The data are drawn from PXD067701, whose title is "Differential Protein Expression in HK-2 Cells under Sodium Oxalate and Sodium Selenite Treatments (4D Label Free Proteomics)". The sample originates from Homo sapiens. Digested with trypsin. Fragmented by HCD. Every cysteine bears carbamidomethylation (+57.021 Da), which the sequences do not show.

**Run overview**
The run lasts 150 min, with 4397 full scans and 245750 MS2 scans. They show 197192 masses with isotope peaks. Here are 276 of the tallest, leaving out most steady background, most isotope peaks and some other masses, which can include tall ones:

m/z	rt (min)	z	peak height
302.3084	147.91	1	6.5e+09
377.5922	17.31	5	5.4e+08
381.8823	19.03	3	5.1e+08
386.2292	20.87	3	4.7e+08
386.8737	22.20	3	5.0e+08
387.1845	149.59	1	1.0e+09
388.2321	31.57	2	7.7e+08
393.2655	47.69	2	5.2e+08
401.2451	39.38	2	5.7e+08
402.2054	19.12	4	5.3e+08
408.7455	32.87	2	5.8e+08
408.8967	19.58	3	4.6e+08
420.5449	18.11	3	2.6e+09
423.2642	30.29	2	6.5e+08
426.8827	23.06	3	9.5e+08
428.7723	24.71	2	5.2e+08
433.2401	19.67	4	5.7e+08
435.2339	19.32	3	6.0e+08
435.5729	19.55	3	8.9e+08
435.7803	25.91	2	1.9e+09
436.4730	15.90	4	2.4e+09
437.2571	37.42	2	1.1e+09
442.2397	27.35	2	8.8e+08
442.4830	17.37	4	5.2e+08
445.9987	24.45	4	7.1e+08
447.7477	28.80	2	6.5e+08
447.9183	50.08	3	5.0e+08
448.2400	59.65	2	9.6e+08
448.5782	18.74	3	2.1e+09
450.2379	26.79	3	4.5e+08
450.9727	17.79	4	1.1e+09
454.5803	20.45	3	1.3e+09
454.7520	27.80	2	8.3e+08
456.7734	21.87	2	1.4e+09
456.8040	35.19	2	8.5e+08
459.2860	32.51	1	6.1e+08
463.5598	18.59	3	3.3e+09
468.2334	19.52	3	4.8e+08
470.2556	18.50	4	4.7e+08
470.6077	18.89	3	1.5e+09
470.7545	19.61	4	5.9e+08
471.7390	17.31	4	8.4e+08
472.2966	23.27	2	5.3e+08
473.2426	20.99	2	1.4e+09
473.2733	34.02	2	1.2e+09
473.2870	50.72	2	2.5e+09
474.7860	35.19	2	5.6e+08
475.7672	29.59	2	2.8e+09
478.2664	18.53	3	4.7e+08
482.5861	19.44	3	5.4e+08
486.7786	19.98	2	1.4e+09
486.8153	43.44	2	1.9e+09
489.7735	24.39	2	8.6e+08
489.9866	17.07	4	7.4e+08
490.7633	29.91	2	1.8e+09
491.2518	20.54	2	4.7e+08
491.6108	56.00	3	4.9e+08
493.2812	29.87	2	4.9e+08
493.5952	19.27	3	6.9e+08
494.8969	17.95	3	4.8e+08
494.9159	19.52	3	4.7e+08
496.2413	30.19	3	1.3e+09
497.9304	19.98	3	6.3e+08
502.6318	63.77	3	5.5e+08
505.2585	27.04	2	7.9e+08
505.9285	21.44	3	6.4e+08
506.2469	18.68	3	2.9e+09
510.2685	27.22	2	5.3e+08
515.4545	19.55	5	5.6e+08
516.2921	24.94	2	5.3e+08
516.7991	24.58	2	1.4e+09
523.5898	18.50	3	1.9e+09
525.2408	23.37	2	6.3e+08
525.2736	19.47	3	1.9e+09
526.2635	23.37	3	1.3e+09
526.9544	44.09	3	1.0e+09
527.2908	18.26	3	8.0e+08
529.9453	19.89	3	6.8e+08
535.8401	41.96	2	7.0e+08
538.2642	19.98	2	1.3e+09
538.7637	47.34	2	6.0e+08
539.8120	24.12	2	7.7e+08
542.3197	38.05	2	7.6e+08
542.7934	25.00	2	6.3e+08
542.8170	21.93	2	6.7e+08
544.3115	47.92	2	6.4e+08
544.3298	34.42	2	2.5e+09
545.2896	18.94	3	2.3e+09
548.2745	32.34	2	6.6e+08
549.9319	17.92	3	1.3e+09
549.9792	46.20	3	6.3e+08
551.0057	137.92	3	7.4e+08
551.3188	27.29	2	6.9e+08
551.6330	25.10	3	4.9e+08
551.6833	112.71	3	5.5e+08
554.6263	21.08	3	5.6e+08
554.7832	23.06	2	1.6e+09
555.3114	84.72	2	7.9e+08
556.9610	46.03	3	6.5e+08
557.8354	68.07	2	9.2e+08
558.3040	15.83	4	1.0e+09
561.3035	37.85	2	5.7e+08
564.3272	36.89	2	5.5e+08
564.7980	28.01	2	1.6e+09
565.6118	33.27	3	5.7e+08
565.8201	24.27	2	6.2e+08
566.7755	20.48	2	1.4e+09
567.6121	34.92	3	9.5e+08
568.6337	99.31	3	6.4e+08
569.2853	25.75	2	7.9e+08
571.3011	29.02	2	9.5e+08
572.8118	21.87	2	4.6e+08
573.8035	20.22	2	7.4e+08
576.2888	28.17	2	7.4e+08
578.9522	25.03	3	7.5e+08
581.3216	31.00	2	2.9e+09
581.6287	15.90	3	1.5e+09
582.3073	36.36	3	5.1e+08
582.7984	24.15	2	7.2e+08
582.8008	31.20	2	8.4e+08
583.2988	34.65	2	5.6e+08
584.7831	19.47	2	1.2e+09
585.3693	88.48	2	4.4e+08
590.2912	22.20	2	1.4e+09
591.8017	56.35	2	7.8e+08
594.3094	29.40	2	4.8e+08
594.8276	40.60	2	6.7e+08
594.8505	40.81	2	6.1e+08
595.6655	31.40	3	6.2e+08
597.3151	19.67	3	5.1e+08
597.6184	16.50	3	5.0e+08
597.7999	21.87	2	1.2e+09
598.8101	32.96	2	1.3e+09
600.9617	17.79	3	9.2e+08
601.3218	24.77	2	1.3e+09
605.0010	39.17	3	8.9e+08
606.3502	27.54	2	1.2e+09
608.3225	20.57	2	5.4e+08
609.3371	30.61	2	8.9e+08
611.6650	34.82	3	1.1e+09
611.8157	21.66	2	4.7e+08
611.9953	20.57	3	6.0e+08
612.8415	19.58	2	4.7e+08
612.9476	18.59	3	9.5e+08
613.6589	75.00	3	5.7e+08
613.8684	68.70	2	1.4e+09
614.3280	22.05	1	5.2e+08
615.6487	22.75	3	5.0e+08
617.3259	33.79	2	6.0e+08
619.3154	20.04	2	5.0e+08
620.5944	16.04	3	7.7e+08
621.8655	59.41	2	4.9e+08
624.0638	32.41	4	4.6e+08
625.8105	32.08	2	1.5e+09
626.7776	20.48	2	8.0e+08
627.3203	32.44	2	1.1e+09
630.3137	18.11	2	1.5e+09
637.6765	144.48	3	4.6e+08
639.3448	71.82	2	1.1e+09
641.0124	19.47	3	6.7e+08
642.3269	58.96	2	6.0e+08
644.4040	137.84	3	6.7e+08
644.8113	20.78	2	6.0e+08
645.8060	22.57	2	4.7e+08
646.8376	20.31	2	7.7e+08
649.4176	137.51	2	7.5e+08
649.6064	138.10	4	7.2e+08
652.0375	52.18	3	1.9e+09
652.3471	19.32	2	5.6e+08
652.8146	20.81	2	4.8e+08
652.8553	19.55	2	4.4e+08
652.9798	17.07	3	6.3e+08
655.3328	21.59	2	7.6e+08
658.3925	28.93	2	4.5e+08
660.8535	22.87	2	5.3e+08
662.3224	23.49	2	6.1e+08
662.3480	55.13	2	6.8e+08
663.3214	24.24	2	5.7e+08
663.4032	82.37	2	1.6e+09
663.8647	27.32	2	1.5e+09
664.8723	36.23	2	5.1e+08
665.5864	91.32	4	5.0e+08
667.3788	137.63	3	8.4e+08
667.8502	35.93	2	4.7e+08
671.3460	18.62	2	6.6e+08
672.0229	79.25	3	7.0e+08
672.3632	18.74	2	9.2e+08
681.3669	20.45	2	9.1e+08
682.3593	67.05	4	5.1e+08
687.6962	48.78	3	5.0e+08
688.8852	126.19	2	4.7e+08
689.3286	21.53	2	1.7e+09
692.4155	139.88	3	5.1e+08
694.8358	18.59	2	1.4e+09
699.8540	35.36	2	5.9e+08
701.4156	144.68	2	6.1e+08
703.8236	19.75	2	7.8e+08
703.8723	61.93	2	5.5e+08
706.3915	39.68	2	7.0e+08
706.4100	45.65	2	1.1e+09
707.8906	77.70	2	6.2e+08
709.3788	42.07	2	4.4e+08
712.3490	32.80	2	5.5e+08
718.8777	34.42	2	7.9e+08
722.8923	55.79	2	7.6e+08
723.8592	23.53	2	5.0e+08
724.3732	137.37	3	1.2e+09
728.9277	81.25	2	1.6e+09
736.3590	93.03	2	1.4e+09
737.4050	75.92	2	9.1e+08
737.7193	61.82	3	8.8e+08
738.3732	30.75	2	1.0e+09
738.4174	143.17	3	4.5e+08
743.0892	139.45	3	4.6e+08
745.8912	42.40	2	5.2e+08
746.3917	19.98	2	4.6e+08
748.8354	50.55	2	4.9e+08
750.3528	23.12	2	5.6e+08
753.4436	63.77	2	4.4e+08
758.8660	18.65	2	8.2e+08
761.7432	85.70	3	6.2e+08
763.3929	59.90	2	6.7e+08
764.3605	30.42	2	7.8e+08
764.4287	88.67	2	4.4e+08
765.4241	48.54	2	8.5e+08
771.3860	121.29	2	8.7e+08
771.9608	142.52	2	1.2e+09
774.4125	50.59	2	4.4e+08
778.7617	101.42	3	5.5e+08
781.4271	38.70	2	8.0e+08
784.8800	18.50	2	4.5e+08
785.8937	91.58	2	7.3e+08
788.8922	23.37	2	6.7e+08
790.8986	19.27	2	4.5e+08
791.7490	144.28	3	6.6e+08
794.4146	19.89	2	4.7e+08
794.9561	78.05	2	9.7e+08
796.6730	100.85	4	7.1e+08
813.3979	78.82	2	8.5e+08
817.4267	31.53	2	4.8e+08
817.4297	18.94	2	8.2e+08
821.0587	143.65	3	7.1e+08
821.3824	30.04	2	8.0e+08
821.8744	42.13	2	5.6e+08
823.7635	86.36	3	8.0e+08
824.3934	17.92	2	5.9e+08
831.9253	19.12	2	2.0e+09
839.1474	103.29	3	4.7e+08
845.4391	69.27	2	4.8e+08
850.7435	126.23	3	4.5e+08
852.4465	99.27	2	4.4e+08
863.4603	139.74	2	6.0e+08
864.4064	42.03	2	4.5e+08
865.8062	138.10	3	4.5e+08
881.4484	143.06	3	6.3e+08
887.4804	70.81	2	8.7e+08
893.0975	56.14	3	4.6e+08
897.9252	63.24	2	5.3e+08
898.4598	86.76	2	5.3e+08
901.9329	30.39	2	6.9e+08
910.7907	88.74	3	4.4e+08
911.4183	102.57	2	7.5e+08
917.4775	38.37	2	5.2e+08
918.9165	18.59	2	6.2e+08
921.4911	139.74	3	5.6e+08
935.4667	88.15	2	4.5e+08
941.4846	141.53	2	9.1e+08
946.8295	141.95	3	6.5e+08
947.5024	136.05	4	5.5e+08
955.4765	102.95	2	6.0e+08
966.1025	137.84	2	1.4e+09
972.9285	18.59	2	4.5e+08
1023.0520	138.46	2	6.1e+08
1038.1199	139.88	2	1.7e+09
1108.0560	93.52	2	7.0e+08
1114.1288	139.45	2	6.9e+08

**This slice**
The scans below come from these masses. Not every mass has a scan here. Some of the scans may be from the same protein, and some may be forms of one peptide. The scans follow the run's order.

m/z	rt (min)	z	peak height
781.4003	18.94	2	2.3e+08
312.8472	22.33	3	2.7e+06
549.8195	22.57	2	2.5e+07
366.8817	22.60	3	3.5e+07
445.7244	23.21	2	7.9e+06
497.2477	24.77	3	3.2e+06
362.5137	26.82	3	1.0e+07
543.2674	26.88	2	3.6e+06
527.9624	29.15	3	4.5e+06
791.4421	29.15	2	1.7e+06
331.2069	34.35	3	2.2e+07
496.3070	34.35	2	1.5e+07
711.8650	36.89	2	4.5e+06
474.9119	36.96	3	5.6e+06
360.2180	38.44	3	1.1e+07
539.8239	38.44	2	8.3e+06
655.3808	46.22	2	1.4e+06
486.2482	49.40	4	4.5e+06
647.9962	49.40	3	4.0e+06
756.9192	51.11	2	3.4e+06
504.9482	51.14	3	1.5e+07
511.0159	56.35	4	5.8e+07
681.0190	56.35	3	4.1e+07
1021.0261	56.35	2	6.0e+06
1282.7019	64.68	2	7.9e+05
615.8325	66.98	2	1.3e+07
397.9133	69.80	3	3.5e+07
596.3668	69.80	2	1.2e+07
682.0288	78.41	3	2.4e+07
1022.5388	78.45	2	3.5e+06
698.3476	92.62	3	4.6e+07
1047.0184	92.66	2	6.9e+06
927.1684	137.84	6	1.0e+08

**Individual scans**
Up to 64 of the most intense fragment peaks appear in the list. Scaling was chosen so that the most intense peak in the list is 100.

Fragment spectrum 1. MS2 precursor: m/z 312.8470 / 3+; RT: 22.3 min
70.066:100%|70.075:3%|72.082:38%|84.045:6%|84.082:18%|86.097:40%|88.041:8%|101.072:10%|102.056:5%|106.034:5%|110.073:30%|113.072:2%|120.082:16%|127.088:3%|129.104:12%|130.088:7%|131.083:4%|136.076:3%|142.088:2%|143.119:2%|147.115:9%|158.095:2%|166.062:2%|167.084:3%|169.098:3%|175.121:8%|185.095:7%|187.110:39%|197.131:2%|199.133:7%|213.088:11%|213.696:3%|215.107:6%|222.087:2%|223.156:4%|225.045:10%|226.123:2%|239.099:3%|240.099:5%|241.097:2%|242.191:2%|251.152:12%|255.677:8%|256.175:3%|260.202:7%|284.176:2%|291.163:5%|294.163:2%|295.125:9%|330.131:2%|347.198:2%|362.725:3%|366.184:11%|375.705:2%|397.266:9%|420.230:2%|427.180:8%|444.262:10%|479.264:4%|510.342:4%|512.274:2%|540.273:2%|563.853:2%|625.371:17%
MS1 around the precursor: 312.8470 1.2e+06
Fragment annotation: 147.115 -> y1, 260.202 -> y2, 397.266 -> y3, 199.133 -> y3²⁺, 510.342 -> y4, 255.677 -> y4²⁺, 625.371 -> y5, 362.725 -> y6²⁺, 420.230 -> y7²⁺, 213.088 -> b2, 427.180 -> b4, 540.273 -> b5, 129.104 -> y1-H2O, 130.088 -> y1-NH3, 185.095 -> a2, 512.274 -> a5, 223.156 -> internal LH-CO, 251.152 -> internal LH, 330.131 -> internal DVD, 479.264 -> internal DLHL, 70.066 -> imm P, 72.082 -> imm V, 84.082 -> imm K-NH3, 86.097 -> imm L/I, 88.041 -> imm D, 110.073 -> imm H
First choice: PDVDLHLK (confident)

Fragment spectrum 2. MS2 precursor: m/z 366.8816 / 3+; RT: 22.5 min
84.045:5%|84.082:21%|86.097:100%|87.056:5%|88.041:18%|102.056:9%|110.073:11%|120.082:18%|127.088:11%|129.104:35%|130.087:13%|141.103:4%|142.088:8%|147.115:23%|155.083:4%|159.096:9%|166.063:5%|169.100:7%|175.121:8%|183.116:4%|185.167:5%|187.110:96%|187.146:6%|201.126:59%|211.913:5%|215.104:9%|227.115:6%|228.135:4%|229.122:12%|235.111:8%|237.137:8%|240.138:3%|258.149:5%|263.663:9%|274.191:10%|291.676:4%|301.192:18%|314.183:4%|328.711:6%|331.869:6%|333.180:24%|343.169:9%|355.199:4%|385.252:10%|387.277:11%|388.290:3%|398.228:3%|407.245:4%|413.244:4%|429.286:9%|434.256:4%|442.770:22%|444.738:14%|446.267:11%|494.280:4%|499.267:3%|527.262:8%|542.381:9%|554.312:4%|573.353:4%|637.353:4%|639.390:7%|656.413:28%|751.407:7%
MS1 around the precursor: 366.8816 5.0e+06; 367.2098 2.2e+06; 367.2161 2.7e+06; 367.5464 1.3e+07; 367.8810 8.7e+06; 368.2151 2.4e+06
Fragment annotation: 147.115 -> y1, 301.192 -> y3, 429.286 -> y4, 542.381 -> y5, 656.413 -> y6, 328.711 -> y6²⁺, 385.252 -> y7²⁺, 442.770 -> y8²⁺, 215.104 -> b2, 129.104 -> y1-H2O, 130.087 -> y1-NH3, 639.390 -> y6-NH3, 434.256 -> y8-NH3²⁺, 88.041 -> a1, 187.110 -> a2, 127.088 -> internal GP-CO, 155.083 -> internal GP, 201.126 -> internal DL-CO, 228.135 -> internal LN, 229.122 -> internal DL, 84.082 -> imm K-NH3, 86.097 -> imm L/I, 87.056 -> imm N
First choice: DVDLNLKGPK (confident)

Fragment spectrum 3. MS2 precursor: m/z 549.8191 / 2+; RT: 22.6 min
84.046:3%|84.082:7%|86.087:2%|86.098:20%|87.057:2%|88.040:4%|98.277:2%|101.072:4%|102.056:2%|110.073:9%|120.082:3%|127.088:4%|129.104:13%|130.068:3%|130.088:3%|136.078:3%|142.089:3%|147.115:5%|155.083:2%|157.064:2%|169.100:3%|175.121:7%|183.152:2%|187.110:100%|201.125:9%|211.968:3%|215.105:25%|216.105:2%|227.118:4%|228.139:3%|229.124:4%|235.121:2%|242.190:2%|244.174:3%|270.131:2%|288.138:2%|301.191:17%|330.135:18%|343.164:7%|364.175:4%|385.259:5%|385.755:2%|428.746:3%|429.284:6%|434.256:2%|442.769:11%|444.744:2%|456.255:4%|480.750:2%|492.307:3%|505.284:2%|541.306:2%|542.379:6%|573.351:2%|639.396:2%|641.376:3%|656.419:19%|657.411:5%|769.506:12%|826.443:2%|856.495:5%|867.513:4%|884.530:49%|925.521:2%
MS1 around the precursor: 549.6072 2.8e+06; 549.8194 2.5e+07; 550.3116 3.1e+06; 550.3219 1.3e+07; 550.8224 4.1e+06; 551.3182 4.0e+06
Same neutral mass as scan 2, in a different charge state and at about the same time. Recurring here: scan 2's b2, y1, y3, y4, y5, y6, y7²⁺ and y8²⁺.
Fragment annotation: 147.115 -> y1, 301.191 -> y3, 429.284 -> y4, 542.379 -> y5, 656.419 -> y6, 769.506 -> y7, 385.259 -> y7²⁺, 884.530 -> y8, 442.769 -> y8²⁺, 492.307 -> y9²⁺, 215.105 -> b2, 330.135 -> b3, 129.104 -> y1-H2O, 130.088 -> y1-NH3, 639.396 -> y6-NH3, 867.513 -> y8-NH3, 434.256 -> y8-NH3²⁺, 88.040 -> a1, 187.110 -> a2, 541.306 -> precursor-NH3²⁺, 127.088 -> internal GP-CO, 155.083 -> internal GP, 228.139 -> internal LN, 242.190 -> internal LK, 343.164 -> internal DLN, 456.255 -> internal DLNL, 84.082 -> imm K-NH3, 86.098 -> imm L/I, 87.057 -> imm N
First choice: DVDLNLKGPK (confident)

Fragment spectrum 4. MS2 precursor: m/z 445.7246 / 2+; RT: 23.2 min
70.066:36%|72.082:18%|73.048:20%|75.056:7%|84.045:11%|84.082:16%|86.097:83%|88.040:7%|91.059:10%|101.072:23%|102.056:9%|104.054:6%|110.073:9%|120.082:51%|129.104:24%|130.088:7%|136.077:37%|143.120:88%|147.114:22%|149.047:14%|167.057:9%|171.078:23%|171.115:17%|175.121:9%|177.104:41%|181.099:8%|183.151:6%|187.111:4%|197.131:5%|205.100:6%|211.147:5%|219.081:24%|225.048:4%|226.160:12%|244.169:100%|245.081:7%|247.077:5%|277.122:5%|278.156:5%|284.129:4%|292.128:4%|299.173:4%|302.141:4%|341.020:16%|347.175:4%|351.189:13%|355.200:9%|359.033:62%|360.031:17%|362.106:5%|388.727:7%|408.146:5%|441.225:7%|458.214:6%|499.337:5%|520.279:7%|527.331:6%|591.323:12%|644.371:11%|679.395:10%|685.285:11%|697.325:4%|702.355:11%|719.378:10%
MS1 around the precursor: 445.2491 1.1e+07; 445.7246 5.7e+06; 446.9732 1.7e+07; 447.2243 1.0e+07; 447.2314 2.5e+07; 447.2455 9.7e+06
Fragment annotation: 147.114 -> y1, 244.169 -> y2, 644.371 -> y6, 247.077 -> b2, 362.106 -> b3, 129.104 -> y1-H2O, 130.088 -> y1-NH3, 226.160 -> y2-H2O, 88.040 -> a1, 219.081 -> a2, 284.129 -> internal DVS-H2O, 302.141 -> internal DVS, 70.066 -> imm P, 72.082 -> imm V, 84.082 -> imm K-NH3, 104.054 -> imm M
First choice: DMDVSVPK (fairly confident)

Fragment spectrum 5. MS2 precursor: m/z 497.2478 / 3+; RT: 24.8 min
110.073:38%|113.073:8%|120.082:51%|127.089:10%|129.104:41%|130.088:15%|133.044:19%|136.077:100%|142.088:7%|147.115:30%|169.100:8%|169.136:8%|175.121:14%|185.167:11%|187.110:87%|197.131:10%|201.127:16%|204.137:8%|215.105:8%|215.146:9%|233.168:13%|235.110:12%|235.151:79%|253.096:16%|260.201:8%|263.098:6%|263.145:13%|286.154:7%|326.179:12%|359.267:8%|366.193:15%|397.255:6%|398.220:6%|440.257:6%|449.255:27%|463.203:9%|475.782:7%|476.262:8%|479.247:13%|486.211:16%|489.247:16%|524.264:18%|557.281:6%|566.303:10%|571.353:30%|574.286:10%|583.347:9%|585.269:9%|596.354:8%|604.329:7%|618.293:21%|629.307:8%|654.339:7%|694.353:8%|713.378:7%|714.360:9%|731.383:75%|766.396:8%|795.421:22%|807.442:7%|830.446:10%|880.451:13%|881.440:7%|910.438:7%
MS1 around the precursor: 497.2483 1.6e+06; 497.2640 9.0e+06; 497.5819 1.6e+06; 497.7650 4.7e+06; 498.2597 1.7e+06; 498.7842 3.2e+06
Fragment annotation: 147.115 -> y1, 260.201 -> y2, 397.255 -> y3, 583.347 -> y4, 795.421 -> y6, 398.220 -> y6²⁺, 910.438 -> y7, 524.264 -> y8²⁺, 215.105 -> b2, 129.104 -> y1-H2O, 130.088 -> y1-NH3, 566.303 -> y4-NH3, 629.307 -> y10-H2O²⁺, 187.110 -> a2, 110.073 -> imm H
First choice: DVEVHDPDWHLK (fairly confident)

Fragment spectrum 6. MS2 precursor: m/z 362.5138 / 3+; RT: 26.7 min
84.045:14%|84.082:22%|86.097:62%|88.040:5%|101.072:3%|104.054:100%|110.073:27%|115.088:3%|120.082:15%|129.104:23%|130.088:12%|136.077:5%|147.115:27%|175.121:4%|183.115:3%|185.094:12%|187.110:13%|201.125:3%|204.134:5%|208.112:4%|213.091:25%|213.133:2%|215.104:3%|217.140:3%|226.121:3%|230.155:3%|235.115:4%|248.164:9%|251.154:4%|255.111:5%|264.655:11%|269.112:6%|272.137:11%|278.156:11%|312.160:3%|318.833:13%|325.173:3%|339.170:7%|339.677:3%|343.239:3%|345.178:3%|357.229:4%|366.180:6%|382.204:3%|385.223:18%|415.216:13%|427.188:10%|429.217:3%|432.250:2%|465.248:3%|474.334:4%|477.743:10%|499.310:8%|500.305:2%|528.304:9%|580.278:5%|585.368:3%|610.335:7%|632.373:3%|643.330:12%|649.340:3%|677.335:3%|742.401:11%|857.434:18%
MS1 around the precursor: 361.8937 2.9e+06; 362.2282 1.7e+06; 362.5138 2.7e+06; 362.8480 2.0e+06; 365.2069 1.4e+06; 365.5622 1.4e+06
Fragment annotation: 147.115 -> y1, 278.156 -> y2, 415.216 -> y3, 208.112 -> y3²⁺, 528.304 -> y4, 264.655 -> y4²⁺, 643.330 -> y5, 742.401 -> y6, 857.434 -> y7, 429.217 -> y7²⁺, 477.743 -> y8²⁺, 318.833 -> y8³⁺, 129.104 -> y1-H2O, 130.088 -> y1-NH3, 185.094 -> internal PD-CO, 187.110 -> internal DV-CO, 213.091 -> internal PD, 215.104 -> internal DV, 251.154 -> internal LH, 269.112 -> internal HM, 312.160 -> internal PDV, 366.180 -> internal DLH, 427.188 -> internal PDVD, 465.248 -> internal VDLH, 677.335 -> internal PDVDLH, 84.082 -> imm K-NH3, 86.097 -> imm L/I, 88.040 -> imm D, 104.054 -> imm M, 110.073 -> imm H
First choice: MPDVDLHMK (confident)

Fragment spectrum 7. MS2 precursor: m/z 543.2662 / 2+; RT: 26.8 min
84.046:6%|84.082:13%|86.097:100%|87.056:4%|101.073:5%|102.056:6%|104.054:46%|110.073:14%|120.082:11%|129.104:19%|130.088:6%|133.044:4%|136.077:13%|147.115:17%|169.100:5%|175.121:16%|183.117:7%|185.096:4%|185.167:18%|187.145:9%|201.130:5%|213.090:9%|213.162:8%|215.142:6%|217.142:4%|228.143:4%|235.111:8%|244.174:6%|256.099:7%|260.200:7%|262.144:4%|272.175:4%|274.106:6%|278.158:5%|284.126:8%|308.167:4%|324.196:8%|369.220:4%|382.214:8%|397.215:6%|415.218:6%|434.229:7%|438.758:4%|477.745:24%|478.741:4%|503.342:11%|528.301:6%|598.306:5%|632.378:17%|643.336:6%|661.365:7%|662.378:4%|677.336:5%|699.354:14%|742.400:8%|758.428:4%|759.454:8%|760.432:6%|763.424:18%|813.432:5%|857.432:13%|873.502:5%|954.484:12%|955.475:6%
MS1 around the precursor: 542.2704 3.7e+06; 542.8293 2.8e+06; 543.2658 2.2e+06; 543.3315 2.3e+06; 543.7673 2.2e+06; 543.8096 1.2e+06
The same neutral mass as scan 6, at another charge and at about the same time. The peaks in common include scan 6's y1, y2, y3, y4, y5, y6, y7 and y8²⁺.
Fragment annotation: 147.115 -> y1, 278.158 -> y2, 415.218 -> y3, 528.301 -> y4, 643.336 -> y5, 742.400 -> y6, 857.432 -> y7, 954.484 -> y8, 477.745 -> y8²⁺, 129.104 -> y1-H2O, 130.088 -> y1-NH3, 185.096 -> internal PD-CO, 213.090 -> internal PD, 677.336 -> internal PDVDLH, 84.082 -> imm K-NH3, 86.097 -> imm L/I, 104.054 -> imm M, 110.073 -> imm H
First choice: MPDVDLHMK (confident)

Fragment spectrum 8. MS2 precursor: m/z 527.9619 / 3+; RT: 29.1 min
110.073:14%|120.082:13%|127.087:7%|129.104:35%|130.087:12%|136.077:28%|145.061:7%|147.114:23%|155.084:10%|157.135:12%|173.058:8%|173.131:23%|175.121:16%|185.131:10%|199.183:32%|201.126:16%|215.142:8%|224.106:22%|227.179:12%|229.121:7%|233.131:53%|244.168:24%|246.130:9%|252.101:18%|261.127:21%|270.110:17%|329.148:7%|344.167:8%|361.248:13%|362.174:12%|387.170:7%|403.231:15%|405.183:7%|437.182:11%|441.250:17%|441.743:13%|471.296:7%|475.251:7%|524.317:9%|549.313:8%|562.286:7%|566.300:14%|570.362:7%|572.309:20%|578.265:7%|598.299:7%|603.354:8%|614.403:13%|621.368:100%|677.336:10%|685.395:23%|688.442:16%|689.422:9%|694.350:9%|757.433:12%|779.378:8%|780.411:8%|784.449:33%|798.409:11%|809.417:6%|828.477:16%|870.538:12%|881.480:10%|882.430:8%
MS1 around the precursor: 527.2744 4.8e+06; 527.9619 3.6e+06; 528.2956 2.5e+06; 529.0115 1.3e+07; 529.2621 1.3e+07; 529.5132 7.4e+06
Fragment annotation: 147.114 -> y1, 244.168 -> y2, 471.296 -> y4, 570.362 -> y5, 685.395 -> y6, 201.126 -> b2, 572.309 -> b6, 798.409 -> b8, 129.104 -> y1-H2O, 130.087 -> y1-NH3, 173.131 -> a2, 329.148 -> internal DVN
First choice: SLKGEGPEVDVNLPK (confident)

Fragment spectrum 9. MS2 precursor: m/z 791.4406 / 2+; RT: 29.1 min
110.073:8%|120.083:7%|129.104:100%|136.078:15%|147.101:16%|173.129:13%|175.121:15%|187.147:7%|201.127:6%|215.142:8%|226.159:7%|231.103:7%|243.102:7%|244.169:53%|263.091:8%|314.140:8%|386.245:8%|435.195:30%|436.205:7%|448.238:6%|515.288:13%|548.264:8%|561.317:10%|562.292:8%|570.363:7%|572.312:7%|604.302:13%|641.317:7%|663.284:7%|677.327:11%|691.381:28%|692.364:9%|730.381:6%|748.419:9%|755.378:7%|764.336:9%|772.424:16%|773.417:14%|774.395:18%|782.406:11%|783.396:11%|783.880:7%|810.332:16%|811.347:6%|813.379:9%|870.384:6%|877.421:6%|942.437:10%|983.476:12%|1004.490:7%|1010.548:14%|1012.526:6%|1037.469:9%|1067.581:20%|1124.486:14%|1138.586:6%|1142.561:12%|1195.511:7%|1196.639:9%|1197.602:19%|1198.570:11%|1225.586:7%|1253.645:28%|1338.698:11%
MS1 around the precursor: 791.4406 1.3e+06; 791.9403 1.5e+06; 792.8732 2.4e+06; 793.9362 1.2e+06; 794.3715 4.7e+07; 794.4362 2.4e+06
Same neutral mass as scan 8, in a different charge state and at about the same time. Shared peaks include that scan's b2, b6, y2 and y5.
Fragment annotation: 244.169 -> y2, 570.363 -> y5, 1010.548 -> y9, 1067.581 -> y10, 1196.639 -> y11, 1253.645 -> y12, 691.381 -> y13²⁺, 201.127 -> b2, 386.245 -> b4, 515.288 -> b5, 572.312 -> b6, 1012.526 -> b10, 1225.586 -> b12, 1338.698 -> b13, 129.104 -> y1-H2O, 226.159 -> y2-H2O, 604.302 -> b12-H2O²⁺, 173.129 -> a2
First choice: SLKGEGPEVDVNLPK (confident)

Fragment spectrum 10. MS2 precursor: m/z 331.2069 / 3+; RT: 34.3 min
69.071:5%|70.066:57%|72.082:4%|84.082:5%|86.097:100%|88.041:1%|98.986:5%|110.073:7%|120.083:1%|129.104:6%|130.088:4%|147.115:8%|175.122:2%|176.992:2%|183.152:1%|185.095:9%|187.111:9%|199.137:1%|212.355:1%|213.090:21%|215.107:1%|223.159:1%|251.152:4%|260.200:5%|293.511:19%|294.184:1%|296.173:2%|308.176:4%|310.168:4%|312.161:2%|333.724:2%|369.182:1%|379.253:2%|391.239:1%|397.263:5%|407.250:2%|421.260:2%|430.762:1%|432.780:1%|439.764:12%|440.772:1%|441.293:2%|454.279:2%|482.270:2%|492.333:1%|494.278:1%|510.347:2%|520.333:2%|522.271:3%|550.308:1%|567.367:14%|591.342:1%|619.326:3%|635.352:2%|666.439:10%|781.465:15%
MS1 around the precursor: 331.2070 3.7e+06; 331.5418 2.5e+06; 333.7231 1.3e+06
Fragment annotation: 147.115 -> y1, 260.200 -> y2, 397.263 -> y3, 199.137 -> y3²⁺, 510.347 -> y4, 567.367 -> y5, 666.439 -> y6, 333.724 -> y6²⁺, 781.465 -> y7, 391.239 -> y7²⁺, 439.764 -> y8²⁺, 293.511 -> y8³⁺, 482.270 -> b5, 129.104 -> y1-H2O, 130.088 -> y1-NH3, 379.253 -> y3-H2O, 492.333 -> y4-H2O, 430.762 -> y8-H2O²⁺, 183.152 -> a2, 185.095 -> internal PD-CO, 187.111 -> internal DV-CO, 213.090 -> internal PD, 215.107 -> internal DV, 223.159 -> internal LH-CO, 251.152 -> internal LH, 308.176 -> internal GLH, 312.161 -> internal PDV, 369.182 -> internal PDVG, 421.260 -> internal GLHL, 619.326 -> internal PDVGLH, 70.066 -> imm P, 72.082 -> imm V, 84.082 -> imm K-NH3, 86.097 -> imm L/I, 88.041 -> imm D, 110.073 -> imm H
First choice: IPDVGLHLK (confident)

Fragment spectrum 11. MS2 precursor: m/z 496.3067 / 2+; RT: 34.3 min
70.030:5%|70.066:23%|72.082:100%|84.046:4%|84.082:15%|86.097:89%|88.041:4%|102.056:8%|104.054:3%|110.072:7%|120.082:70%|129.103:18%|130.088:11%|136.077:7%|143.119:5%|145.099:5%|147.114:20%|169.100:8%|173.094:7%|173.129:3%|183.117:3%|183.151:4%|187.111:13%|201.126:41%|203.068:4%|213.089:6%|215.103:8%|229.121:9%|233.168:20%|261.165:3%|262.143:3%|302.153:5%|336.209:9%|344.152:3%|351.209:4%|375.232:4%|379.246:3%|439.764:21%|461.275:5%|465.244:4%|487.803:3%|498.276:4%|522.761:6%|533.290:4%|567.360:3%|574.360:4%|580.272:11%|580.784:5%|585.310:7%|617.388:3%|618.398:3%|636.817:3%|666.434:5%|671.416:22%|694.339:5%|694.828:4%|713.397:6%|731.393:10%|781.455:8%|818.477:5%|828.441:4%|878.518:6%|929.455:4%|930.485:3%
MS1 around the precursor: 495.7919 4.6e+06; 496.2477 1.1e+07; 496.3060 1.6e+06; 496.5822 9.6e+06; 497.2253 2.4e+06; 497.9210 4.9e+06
The same neutral mass as scan 10, at another charge and at about the same time. The peaks in common include that scan's y1, y5, y6, y7 and y8²⁺.
Fragment annotation: 147.114 -> y1, 567.360 -> y5, 666.434 -> y6, 781.455 -> y7, 878.518 -> y8, 439.764 -> y8²⁺, 129.103 -> y1-H2O, 130.088 -> y1-NH3, 379.246 -> y3-H2O, 183.151 -> a2, 187.111 -> internal DV-CO, 213.089 -> internal PD, 215.103 -> internal DV, 70.066 -> imm P, 72.082 -> imm V, 84.082 -> imm K-NH3, 86.097 -> imm L/I, 88.041 -> imm D, 110.072 -> imm H
First choice: IPDVGLHLK (leaning)

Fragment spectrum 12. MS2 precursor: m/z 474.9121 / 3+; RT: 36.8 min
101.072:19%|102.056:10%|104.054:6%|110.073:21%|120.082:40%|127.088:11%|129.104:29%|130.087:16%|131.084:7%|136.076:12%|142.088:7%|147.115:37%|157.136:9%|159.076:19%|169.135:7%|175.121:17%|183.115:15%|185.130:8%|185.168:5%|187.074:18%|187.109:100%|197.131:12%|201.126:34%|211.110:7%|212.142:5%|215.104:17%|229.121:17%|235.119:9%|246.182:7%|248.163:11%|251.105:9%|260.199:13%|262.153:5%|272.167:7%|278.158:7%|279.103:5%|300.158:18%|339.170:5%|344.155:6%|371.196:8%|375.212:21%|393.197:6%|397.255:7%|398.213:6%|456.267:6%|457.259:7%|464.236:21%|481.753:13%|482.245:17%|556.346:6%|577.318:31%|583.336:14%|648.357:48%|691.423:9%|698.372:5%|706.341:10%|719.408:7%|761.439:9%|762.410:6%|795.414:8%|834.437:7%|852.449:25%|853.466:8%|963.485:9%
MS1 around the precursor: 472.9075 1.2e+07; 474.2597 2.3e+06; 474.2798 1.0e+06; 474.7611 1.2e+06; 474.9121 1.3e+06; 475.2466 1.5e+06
Fragment annotation: 147.115 -> y1, 260.199 -> y2, 397.255 -> y3, 583.336 -> y4, 698.372 -> y5, 795.414 -> y6, 398.213 -> y6²⁺, 852.449 -> y7, 215.104 -> b2, 129.104 -> y1-H2O, 130.087 -> y1-NH3, 834.437 -> y7-H2O, 963.485 -> y8-NH3, 481.753 -> y8-H2O²⁺, 482.245 -> y8-NH3²⁺, 187.109 -> a2, 101.072 -> imm Q, 102.056 -> imm E, 110.073 -> imm H
First choice: DVEVQGPDWHLK (confident)

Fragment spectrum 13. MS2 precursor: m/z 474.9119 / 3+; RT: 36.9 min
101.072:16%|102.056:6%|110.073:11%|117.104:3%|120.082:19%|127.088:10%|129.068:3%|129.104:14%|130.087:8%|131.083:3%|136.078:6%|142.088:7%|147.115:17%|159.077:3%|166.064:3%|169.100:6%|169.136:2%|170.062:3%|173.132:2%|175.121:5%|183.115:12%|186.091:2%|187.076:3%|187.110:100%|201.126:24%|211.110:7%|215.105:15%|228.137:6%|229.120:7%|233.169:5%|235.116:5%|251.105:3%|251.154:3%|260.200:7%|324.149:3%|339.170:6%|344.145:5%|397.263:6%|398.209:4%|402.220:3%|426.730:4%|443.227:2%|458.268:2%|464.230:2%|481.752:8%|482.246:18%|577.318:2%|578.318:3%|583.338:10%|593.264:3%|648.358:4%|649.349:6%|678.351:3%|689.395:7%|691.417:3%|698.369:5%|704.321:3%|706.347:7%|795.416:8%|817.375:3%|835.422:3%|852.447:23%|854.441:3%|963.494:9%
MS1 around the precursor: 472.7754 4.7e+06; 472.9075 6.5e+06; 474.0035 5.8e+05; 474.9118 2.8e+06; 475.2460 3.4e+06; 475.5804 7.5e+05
The same precursor as scan 12 and at about the same time. Recurring here: that scan's y1, y2, y3, y4, y5, y6, y6²⁺ and y7.
Fragment annotation: 147.115 -> y1, 260.200 -> y2, 397.263 -> y3, 583.338 -> y4, 698.369 -> y5, 795.416 -> y6, 398.209 -> y6²⁺, 852.447 -> y7, 426.730 -> y7²⁺, 215.105 -> b2, 344.145 -> b3, 443.227 -> b4, 129.104 -> y1-H2O, 130.087 -> y1-NH3, 835.422 -> y7-NH3, 963.494 -> y8-NH3, 481.752 -> y8-H2O²⁺, 482.246 -> y8-NH3²⁺, 187.110 -> a2, 186.091 -> internal QG, 201.126 -> internal VE-CO, 211.110 -> internal VE-H2O, 228.137 -> internal VQ, 229.120 -> internal VE, 251.154 -> internal HL, 324.149 -> internal WH, 101.072 -> imm Q, 102.056 -> imm E, 110.073 -> imm H
First choice: DVEVQGPDWHLK (confident)

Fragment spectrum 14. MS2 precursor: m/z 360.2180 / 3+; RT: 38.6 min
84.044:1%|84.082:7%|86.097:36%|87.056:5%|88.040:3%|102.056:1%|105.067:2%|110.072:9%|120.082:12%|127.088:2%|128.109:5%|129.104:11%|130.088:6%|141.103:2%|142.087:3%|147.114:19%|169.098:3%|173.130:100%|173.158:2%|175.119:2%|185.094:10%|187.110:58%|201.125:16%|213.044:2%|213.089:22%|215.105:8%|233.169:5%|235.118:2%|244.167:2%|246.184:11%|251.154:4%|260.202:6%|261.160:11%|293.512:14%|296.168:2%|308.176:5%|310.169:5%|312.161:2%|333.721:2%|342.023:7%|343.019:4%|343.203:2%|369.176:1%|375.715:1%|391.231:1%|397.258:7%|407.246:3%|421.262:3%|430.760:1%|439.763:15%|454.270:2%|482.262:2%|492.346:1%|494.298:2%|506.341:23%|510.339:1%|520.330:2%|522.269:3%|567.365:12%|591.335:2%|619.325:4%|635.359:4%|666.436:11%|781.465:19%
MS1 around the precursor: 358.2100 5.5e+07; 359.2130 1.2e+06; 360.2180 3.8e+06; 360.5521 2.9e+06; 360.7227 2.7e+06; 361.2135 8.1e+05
Compared with scan 10, the neutral mass is about 87.03 Da heavier. Shared peaks include scan 10's y4, y5, y6, y6²⁺, y7, y7²⁺, y8²⁺ and y8³⁺.
Fragment annotation: 147.114 -> y1, 260.202 -> y2, 397.258 -> y3, 510.339 -> y4, 567.365 -> y5, 666.436 -> y6, 333.721 -> y6²⁺, 781.465 -> y7, 391.231 -> y7²⁺, 261.160 -> y7³⁺, 439.763 -> y8²⁺, 293.512 -> y8³⁺, 201.125 -> b2, 129.104 -> y1-H2O, 130.088 -> y1-NH3, 430.760 -> y8-H2O²⁺, 173.130 -> a2, 185.094 -> internal PD-CO, 187.110 -> internal DV-CO, 213.089 -> internal PD, 215.105 -> internal DV, 251.154 -> internal LH, 308.176 -> internal GLH, 407.246 -> internal VGLH, 421.262 -> internal GLHL, 482.262 -> internal PDVGL, 619.325 -> internal PDVGLH, 84.082 -> imm K-NH3, 86.097 -> imm L/I, 88.040 -> imm D, 110.072 -> imm H
First choice: SIPDVGLHLK (confident)

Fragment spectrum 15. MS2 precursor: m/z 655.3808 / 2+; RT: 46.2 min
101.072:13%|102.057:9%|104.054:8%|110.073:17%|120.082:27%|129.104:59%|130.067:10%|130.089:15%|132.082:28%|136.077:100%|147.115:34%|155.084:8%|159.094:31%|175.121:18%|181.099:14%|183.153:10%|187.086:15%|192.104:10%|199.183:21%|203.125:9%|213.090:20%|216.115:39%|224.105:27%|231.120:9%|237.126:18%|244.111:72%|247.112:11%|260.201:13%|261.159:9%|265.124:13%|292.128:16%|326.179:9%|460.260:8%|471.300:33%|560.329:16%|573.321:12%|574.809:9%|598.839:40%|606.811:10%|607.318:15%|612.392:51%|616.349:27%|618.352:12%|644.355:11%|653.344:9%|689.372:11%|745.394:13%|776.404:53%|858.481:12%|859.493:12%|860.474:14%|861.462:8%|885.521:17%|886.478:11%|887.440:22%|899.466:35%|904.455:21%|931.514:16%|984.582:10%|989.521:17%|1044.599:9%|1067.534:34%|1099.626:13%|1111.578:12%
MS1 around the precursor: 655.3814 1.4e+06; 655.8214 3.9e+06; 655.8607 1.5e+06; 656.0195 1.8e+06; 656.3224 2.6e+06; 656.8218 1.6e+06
Fragment annotation: 147.115 -> y1, 885.521 -> y8, 984.582 -> y9, 1099.626 -> y10, 598.839 -> y11²⁺, 326.179 -> b3, 653.344 -> b6, 129.104 -> y1-H2O, 130.089 -> y1-NH3, 573.321 -> b11-H2O²⁺, 183.153 -> a2
First choice: IPDVDLDLKGPK (doubtful); or LPDVDLDLKGPK (doubtful)
The sequence fits with Ile and with Leu.

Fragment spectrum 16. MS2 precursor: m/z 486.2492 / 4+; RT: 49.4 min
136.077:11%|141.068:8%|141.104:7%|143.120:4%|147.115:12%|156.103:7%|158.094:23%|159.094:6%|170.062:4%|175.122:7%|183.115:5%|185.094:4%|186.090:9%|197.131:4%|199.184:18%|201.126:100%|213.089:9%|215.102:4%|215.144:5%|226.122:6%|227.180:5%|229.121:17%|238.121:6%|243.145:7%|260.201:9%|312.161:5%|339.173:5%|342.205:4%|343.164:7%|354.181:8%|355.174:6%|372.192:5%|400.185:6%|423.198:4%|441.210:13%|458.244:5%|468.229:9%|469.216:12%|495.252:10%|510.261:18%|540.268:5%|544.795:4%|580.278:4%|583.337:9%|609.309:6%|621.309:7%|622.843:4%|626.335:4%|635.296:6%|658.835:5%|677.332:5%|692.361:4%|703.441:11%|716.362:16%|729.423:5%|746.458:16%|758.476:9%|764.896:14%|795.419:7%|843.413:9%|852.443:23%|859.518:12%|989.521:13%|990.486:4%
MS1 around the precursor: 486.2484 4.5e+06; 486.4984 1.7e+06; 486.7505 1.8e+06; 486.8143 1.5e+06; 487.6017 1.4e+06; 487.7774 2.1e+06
Fragment annotation: 147.115 -> y1, 260.201 -> y2, 583.337 -> y4, 795.419 -> y6, 852.443 -> y7, 989.521 -> y8, 495.252 -> y8²⁺, 544.795 -> y9²⁺, 609.309 -> y10²⁺, 658.835 -> y11²⁺, 716.362 -> y12²⁺, 764.896 -> y13²⁺, 510.261 -> y13³⁺, 229.121 -> b2, 343.164 -> b3, 201.126 -> a2, 158.094 -> internal NA-CO, 185.094 -> internal PD-CO, 186.090 -> internal NA, 213.089 -> internal PD, 312.161 -> internal PDV, 540.268 -> internal PDVEV, 677.332 -> internal PDVEVH, 159.094 -> imm W
First choice: DINAPDVEVHGPDWHLK (confident)

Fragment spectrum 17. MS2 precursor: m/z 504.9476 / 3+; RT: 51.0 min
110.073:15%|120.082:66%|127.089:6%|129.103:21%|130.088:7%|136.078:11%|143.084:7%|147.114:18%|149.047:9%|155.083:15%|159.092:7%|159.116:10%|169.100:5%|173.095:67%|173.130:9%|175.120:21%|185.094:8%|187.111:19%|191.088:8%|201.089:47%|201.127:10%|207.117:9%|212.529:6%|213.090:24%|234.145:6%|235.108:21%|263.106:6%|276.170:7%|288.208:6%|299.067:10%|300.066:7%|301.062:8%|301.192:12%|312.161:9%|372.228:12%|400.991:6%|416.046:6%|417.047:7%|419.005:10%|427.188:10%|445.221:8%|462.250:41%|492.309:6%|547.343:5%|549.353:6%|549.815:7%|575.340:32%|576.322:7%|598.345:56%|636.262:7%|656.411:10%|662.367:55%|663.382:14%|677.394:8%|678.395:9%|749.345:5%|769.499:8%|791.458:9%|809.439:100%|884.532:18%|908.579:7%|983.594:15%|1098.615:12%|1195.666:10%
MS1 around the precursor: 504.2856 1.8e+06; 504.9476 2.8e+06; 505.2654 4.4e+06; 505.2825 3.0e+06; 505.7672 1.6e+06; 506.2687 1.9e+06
Against scan 3, this peptide measures about 414.20 Da heavier. Shared peaks include scan 3's y1, y3, y6, y7, y8 and y9²⁺.
Fragment annotation: 147.114 -> y1, 301.192 -> y3, 656.411 -> y6, 769.499 -> y7, 884.532 -> y8, 983.594 -> y9, 492.309 -> y9²⁺, 1098.615 -> y10, 549.815 -> y10²⁺, 1195.666 -> y11, 598.345 -> y11²⁺, 187.111 -> b2, 129.103 -> y1-H2O, 130.088 -> y1-NH3, 169.100 -> b2-H2O, 159.116 -> a2
First choice: VSMPDVDLNLKGPK (confident)

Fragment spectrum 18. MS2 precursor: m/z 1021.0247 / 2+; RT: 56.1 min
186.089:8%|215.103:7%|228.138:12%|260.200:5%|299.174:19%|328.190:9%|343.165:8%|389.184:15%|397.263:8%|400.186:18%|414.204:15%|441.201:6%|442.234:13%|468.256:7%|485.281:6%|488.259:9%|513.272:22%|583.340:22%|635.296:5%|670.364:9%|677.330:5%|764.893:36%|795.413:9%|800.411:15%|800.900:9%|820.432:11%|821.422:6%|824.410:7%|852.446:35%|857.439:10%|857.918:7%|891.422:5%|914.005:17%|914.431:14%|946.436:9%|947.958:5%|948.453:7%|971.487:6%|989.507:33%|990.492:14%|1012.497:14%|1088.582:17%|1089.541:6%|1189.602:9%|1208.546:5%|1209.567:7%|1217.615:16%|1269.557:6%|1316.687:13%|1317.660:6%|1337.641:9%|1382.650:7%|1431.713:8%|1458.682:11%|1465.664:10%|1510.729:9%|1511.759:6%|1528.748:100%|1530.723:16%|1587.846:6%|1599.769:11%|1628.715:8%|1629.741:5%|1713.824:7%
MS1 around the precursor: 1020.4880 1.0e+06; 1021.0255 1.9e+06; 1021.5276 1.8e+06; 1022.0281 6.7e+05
Compared with scan 16, this peptide measures about 99.07 Da heavier. Recurring here: that scan's y2, y4, y6, y7, y8 and y13²⁺. Moved by the same mass: that scan's b2 to 328.190 (b3 here), b3 to 442.234 (b4 here).
Fragment annotation: 260.200 -> y2, 397.263 -> y3, 583.340 -> y4, 795.413 -> y6, 852.446 -> y7, 989.507 -> y8, 1088.582 -> y9, 1217.615 -> y10, 1316.687 -> y11, 1431.713 -> y12, 1528.748 -> y13, 764.893 -> y13²⁺, 1599.769 -> y14, 800.411 -> y14²⁺, 1713.824 -> y15, 857.439 -> y15²⁺, 971.487 -> y17²⁺, 215.103 -> b2, 328.190 -> b3, 442.234 -> b4, 513.272 -> b5, 824.410 -> b8, 1189.602 -> b11, 1458.682 -> b14, 891.422 -> b16²⁺, 947.958 -> b17²⁺, 1510.729 -> y13-H2O, 1511.759 -> y13-NH3, 1012.497 -> precursor-NH3²⁺, 186.089 -> internal NA, 228.138 -> internal IN, 299.174 -> internal INA, 343.165 -> internal DIN, 414.204 -> internal DINA, 441.201 -> internal PDVE, 677.330 -> internal PDVEVH, 948.453 -> b17²⁺ isotope
First choice: VDINAPDVEVHGPDWHLK (confident)

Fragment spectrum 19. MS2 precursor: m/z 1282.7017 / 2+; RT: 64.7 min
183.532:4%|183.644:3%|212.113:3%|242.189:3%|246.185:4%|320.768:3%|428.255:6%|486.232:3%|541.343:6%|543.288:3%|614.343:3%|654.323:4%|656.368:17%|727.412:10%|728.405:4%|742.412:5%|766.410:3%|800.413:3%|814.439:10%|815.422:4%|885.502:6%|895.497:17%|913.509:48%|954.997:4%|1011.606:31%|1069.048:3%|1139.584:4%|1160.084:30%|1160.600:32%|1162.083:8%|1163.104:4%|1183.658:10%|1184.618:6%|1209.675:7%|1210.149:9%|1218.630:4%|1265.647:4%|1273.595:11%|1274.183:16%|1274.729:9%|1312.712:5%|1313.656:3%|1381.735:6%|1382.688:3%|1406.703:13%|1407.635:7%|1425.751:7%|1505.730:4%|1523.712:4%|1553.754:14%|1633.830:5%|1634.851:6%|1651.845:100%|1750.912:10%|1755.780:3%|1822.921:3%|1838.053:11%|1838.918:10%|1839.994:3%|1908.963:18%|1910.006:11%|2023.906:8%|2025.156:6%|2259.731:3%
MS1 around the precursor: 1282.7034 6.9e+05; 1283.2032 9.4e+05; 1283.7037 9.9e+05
Fragment annotation: 246.185 -> y2, 742.412 -> y7, 1011.606 -> y9, 1183.658 -> y11, 1312.712 -> y12, 1425.751 -> y13, 1651.845 -> y15, 1750.912 -> y16, 954.997 -> y18²⁺, 1069.048 -> y20²⁺, 1162.083 -> y22²⁺, 242.189 -> b2, 428.255 -> b4, 541.343 -> b5, 656.368 -> b6, 727.412 -> b7, 814.439 -> b8, 913.509 -> b9, 1139.584 -> b11, 1381.735 -> b13, 1553.754 -> b15, 1822.921 -> b17, 1160.084 -> b22²⁺, 1633.830 -> y15-H2O, 1634.851 -> y15-NH3, 895.497 -> b9-H2O, 1274.183 -> precursor-NH3²⁺
First choice: LKGEIDASVPELEGDLRGPQVDVK (confident)

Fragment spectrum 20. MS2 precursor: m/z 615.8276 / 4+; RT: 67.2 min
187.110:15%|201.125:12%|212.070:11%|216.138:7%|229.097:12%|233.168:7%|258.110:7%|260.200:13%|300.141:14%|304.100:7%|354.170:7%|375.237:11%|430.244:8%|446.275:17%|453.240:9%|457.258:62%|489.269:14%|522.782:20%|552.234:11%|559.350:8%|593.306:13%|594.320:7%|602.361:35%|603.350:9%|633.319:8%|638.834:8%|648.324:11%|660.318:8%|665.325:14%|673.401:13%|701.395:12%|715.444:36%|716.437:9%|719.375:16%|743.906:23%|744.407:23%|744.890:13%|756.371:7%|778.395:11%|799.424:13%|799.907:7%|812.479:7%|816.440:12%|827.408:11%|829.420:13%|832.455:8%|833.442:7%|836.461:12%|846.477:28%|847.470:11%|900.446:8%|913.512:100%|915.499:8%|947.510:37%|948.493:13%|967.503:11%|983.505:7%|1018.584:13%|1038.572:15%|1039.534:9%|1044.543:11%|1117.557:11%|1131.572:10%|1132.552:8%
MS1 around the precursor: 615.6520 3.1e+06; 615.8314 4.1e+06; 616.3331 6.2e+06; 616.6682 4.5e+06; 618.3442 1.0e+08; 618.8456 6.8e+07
Fragment annotation: 260.200 -> y2, 602.361 -> y5, 816.440 -> y7, 913.512 -> y8, 457.258 -> y8²⁺, 1044.543 -> y9, 522.782 -> y9²⁺, 1131.572 -> y10, 229.097 -> b2, 799.424 -> y7-NH3
First choice: MPEM[Oxidation]HFKAPKISMPDVDLNLK as its M+3 isotope (tentative); or M[Oxidation]PEMHFKAPKISMPDVDLNLK as its M+3 isotope (doubtful)
Same sequence; the site is what is uncertain.

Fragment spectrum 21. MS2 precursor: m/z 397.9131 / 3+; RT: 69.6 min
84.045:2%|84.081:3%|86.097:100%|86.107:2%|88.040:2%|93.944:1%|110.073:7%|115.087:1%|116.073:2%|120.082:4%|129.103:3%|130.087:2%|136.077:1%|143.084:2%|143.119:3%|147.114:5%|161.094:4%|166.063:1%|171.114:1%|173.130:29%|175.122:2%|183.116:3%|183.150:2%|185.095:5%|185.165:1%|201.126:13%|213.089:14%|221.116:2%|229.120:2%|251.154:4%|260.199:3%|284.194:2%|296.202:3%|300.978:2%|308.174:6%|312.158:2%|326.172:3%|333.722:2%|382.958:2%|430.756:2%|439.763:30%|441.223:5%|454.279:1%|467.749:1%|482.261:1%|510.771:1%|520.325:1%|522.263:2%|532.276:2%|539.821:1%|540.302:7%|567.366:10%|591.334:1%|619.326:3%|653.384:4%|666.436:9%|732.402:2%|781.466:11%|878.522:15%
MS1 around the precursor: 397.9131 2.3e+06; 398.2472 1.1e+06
Compared with scan 14, the neutral mass is about 113.09 Da heavier. Recurring here: that scan's y1, y2, y5, y6, y6²⁺, y7 and y8²⁺.
Fragment annotation: 147.114 -> y1, 260.199 -> y2, 567.366 -> y5, 666.436 -> y6, 333.722 -> y6²⁺, 781.466 -> y7, 878.522 -> y8, 439.763 -> y8²⁺, 539.821 -> y10²⁺, 201.126 -> b2, 129.103 -> y1-H2O, 130.087 -> y1-NH3, 430.756 -> y8-H2O²⁺, 183.116 -> b2-H2O, 296.202 -> b3-H2O, 173.130 -> a2, 143.119 -> internal GL-CO, 171.114 -> internal GL, 185.095 -> internal PD-CO, 213.089 -> internal PD, 251.154 -> internal LH, 308.174 -> internal GLH, 312.158 -> internal PDV, 326.172 -> internal IPD, 619.326 -> internal PDVGLH, 84.081 -> imm K-NH3, 86.097 -> imm L/I, 88.040 -> imm D, 110.073 -> imm H
First choice: ISIPDVGLHLK (confident)

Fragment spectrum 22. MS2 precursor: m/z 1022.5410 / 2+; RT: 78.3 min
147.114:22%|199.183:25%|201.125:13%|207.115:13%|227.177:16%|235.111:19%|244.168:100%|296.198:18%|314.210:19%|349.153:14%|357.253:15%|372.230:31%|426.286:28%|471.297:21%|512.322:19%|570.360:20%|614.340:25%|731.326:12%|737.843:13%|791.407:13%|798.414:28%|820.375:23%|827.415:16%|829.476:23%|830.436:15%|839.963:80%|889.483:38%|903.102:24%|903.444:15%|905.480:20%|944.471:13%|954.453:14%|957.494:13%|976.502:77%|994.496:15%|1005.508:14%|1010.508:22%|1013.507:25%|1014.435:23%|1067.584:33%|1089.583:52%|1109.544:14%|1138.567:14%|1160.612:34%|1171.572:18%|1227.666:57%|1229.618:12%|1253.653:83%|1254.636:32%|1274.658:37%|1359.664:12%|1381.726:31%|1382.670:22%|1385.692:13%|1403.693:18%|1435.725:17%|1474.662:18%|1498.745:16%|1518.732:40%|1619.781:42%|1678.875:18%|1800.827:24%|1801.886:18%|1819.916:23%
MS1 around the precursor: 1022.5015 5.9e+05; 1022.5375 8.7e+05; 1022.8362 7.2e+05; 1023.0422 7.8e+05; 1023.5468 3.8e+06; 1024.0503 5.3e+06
Compared with scan 9, this peptide measures about 462.20 Da heavier. Shared peaks include scan 9's y2, y5, y10 and y12.
Fragment annotation: 147.114 -> y1, 244.168 -> y2, 357.253 -> y3, 471.297 -> y4, 570.360 -> y5, 1067.584 -> y10, 1253.653 -> y12, 1381.726 -> y13, 1678.875 -> y16, 839.963 -> y16²⁺, 905.480 -> y17²⁺, 235.111 -> b2, 791.407 -> b7, 1359.664 -> b13, 1474.662 -> b14, 737.843 -> b14²⁺, 830.436 -> b8-H2O, 207.115 -> a2, 1013.507 -> precursor-H2O²⁺
First choice: FSMPSLKGEGPEVDVNLPK (confident)

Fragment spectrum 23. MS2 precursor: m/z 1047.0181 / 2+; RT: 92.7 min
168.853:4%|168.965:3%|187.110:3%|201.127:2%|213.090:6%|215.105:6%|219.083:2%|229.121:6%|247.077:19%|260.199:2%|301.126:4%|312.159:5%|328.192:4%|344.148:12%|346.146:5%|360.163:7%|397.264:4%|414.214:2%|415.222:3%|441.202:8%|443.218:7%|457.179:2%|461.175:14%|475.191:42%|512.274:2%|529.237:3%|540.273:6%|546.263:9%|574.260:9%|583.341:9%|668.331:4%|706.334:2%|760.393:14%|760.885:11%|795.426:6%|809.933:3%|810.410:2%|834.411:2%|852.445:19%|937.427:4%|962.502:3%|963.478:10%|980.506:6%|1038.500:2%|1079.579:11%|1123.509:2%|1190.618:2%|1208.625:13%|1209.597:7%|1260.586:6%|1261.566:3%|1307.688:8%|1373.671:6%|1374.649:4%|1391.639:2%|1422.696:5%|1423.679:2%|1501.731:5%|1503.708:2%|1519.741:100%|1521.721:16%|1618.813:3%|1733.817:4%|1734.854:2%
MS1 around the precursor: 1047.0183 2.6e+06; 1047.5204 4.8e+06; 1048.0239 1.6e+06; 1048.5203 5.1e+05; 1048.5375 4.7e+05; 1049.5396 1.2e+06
Compared with scan 12, the neutral mass is about 670.31 Da heavier. The peaks in common include that scan's y2, y3, y4, y6 and y7.
Fragment annotation: 260.199 -> y2, 397.264 -> y3, 583.341 -> y4, 795.426 -> y6, 852.445 -> y7, 980.506 -> y8, 1079.579 -> y9, 1208.625 -> y10, 1307.688 -> y11, 1422.696 -> y12, 760.393 -> y13²⁺, 809.933 -> y14²⁺, 247.077 -> b2, 360.163 -> b3, 475.191 -> b4, 574.260 -> b5, 962.502 -> y8-H2O, 963.478 -> y8-NH3, 1190.618 -> y10-H2O, 457.179 -> b4-H2O, 219.083 -> a2, 546.263 -> a5, 1038.500 -> precursor-NH3²⁺, 187.110 -> internal DV-CO, 201.127 -> internal DI-CO, 213.090 -> internal PD, 215.105 -> internal DV, 229.121 -> internal DI, 312.159 -> internal DVP, 328.192 -> internal IDV, 344.148 -> internal DID, 441.202 -> internal PDVE, 443.218 -> internal DIDV, 540.273 -> internal PDVEV, 668.331 -> internal PDVEVQ
First choice: MDIDVPDVEVQGPDWHLK (confident)

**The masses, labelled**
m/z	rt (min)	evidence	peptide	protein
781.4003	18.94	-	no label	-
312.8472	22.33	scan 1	PDVDLHLK	AHNAK
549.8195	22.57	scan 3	DVDLNLKGPK	AHNAK
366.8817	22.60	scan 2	DVDLNLKGPK	AHNAK
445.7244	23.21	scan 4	DMDVSVPK	AHNAK
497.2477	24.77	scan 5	DVEVHDPDWHLK	AHNAK
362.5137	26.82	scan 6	MPDVDLHMK	AHNAK
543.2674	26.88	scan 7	MPDVDLHMK	AHNAK
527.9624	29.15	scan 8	SLKGEGPEVDVNLPK	AHNAK
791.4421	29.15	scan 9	SLKGEGPEVDVNLPK	AHNAK
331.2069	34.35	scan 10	IPDVGLHLK	AHNAK
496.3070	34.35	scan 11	IPDVGLHLK (uncertain)	AHNAK, if the peptide is right
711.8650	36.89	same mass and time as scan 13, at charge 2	DVEVQGPDWHLK	AHNAK
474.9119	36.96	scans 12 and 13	DVEVQGPDWHLK	AHNAK
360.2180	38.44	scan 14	SIPDVGLHLK	AHNAK
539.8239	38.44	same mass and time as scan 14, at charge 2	SIPDVGLHLK	AHNAK
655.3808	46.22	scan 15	IPDVDLDLKGPK (only a guess)	AHNAK, if the peptide is right
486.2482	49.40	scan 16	DINAPDVEVHGPDWHLK	AHNAK
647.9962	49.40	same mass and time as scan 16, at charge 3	DINAPDVEVHGPDWHLK	AHNAK
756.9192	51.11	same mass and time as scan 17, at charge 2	VSMPDVDLNLKGPK	AHNAK
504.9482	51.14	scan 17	VSMPDVDLNLKGPK	AHNAK
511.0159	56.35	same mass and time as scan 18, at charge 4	VDINAPDVEVHGPDWHLK	AHNAK
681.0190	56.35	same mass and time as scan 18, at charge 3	VDINAPDVEVHGPDWHLK	AHNAK
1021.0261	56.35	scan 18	VDINAPDVEVHGPDWHLK	AHNAK
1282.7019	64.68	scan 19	LKGEIDASVPELEGDLRGPQVDVK	AHNAK
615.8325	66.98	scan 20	MPEM[Oxidation]HFKAPKISMPDVDLNLK as its M+3 isotope (uncertain)	AHNAK, if the peptide is right
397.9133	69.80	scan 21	ISIPDVGLHLK	AHNAK
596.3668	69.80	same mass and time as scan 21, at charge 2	ISIPDVGLHLK	AHNAK
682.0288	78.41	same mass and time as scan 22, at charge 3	FSMPSLKGEGPEVDVNLPK	AHNAK
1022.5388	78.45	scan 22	FSMPSLKGEGPEVDVNLPK	AHNAK
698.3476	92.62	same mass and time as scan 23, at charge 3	MDIDVPDVEVQGPDWHLK	AHNAK
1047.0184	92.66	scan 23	MDIDVPDVEVQGPDWHLK	AHNAK
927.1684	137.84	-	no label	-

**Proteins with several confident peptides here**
- Scans 1, 2, 3, 4, 5, 6, 7, 8, 9, 10, 12, 13, 14, 16, 17, 18, 19, 21, 22 and 23: 16 peptides of Neuroblast differentiation-associated protein AHNAK (AHNAK, Q09666). These scans cover residues 821-828, 859-876, 948-956, 1134-1152, 1327-1336, 1451-1461, 1492-1509, 1670-1677, 1700-1711 and 1781-1818 of its 5890 residues. Scans 11, 15 and 20 may belong here too.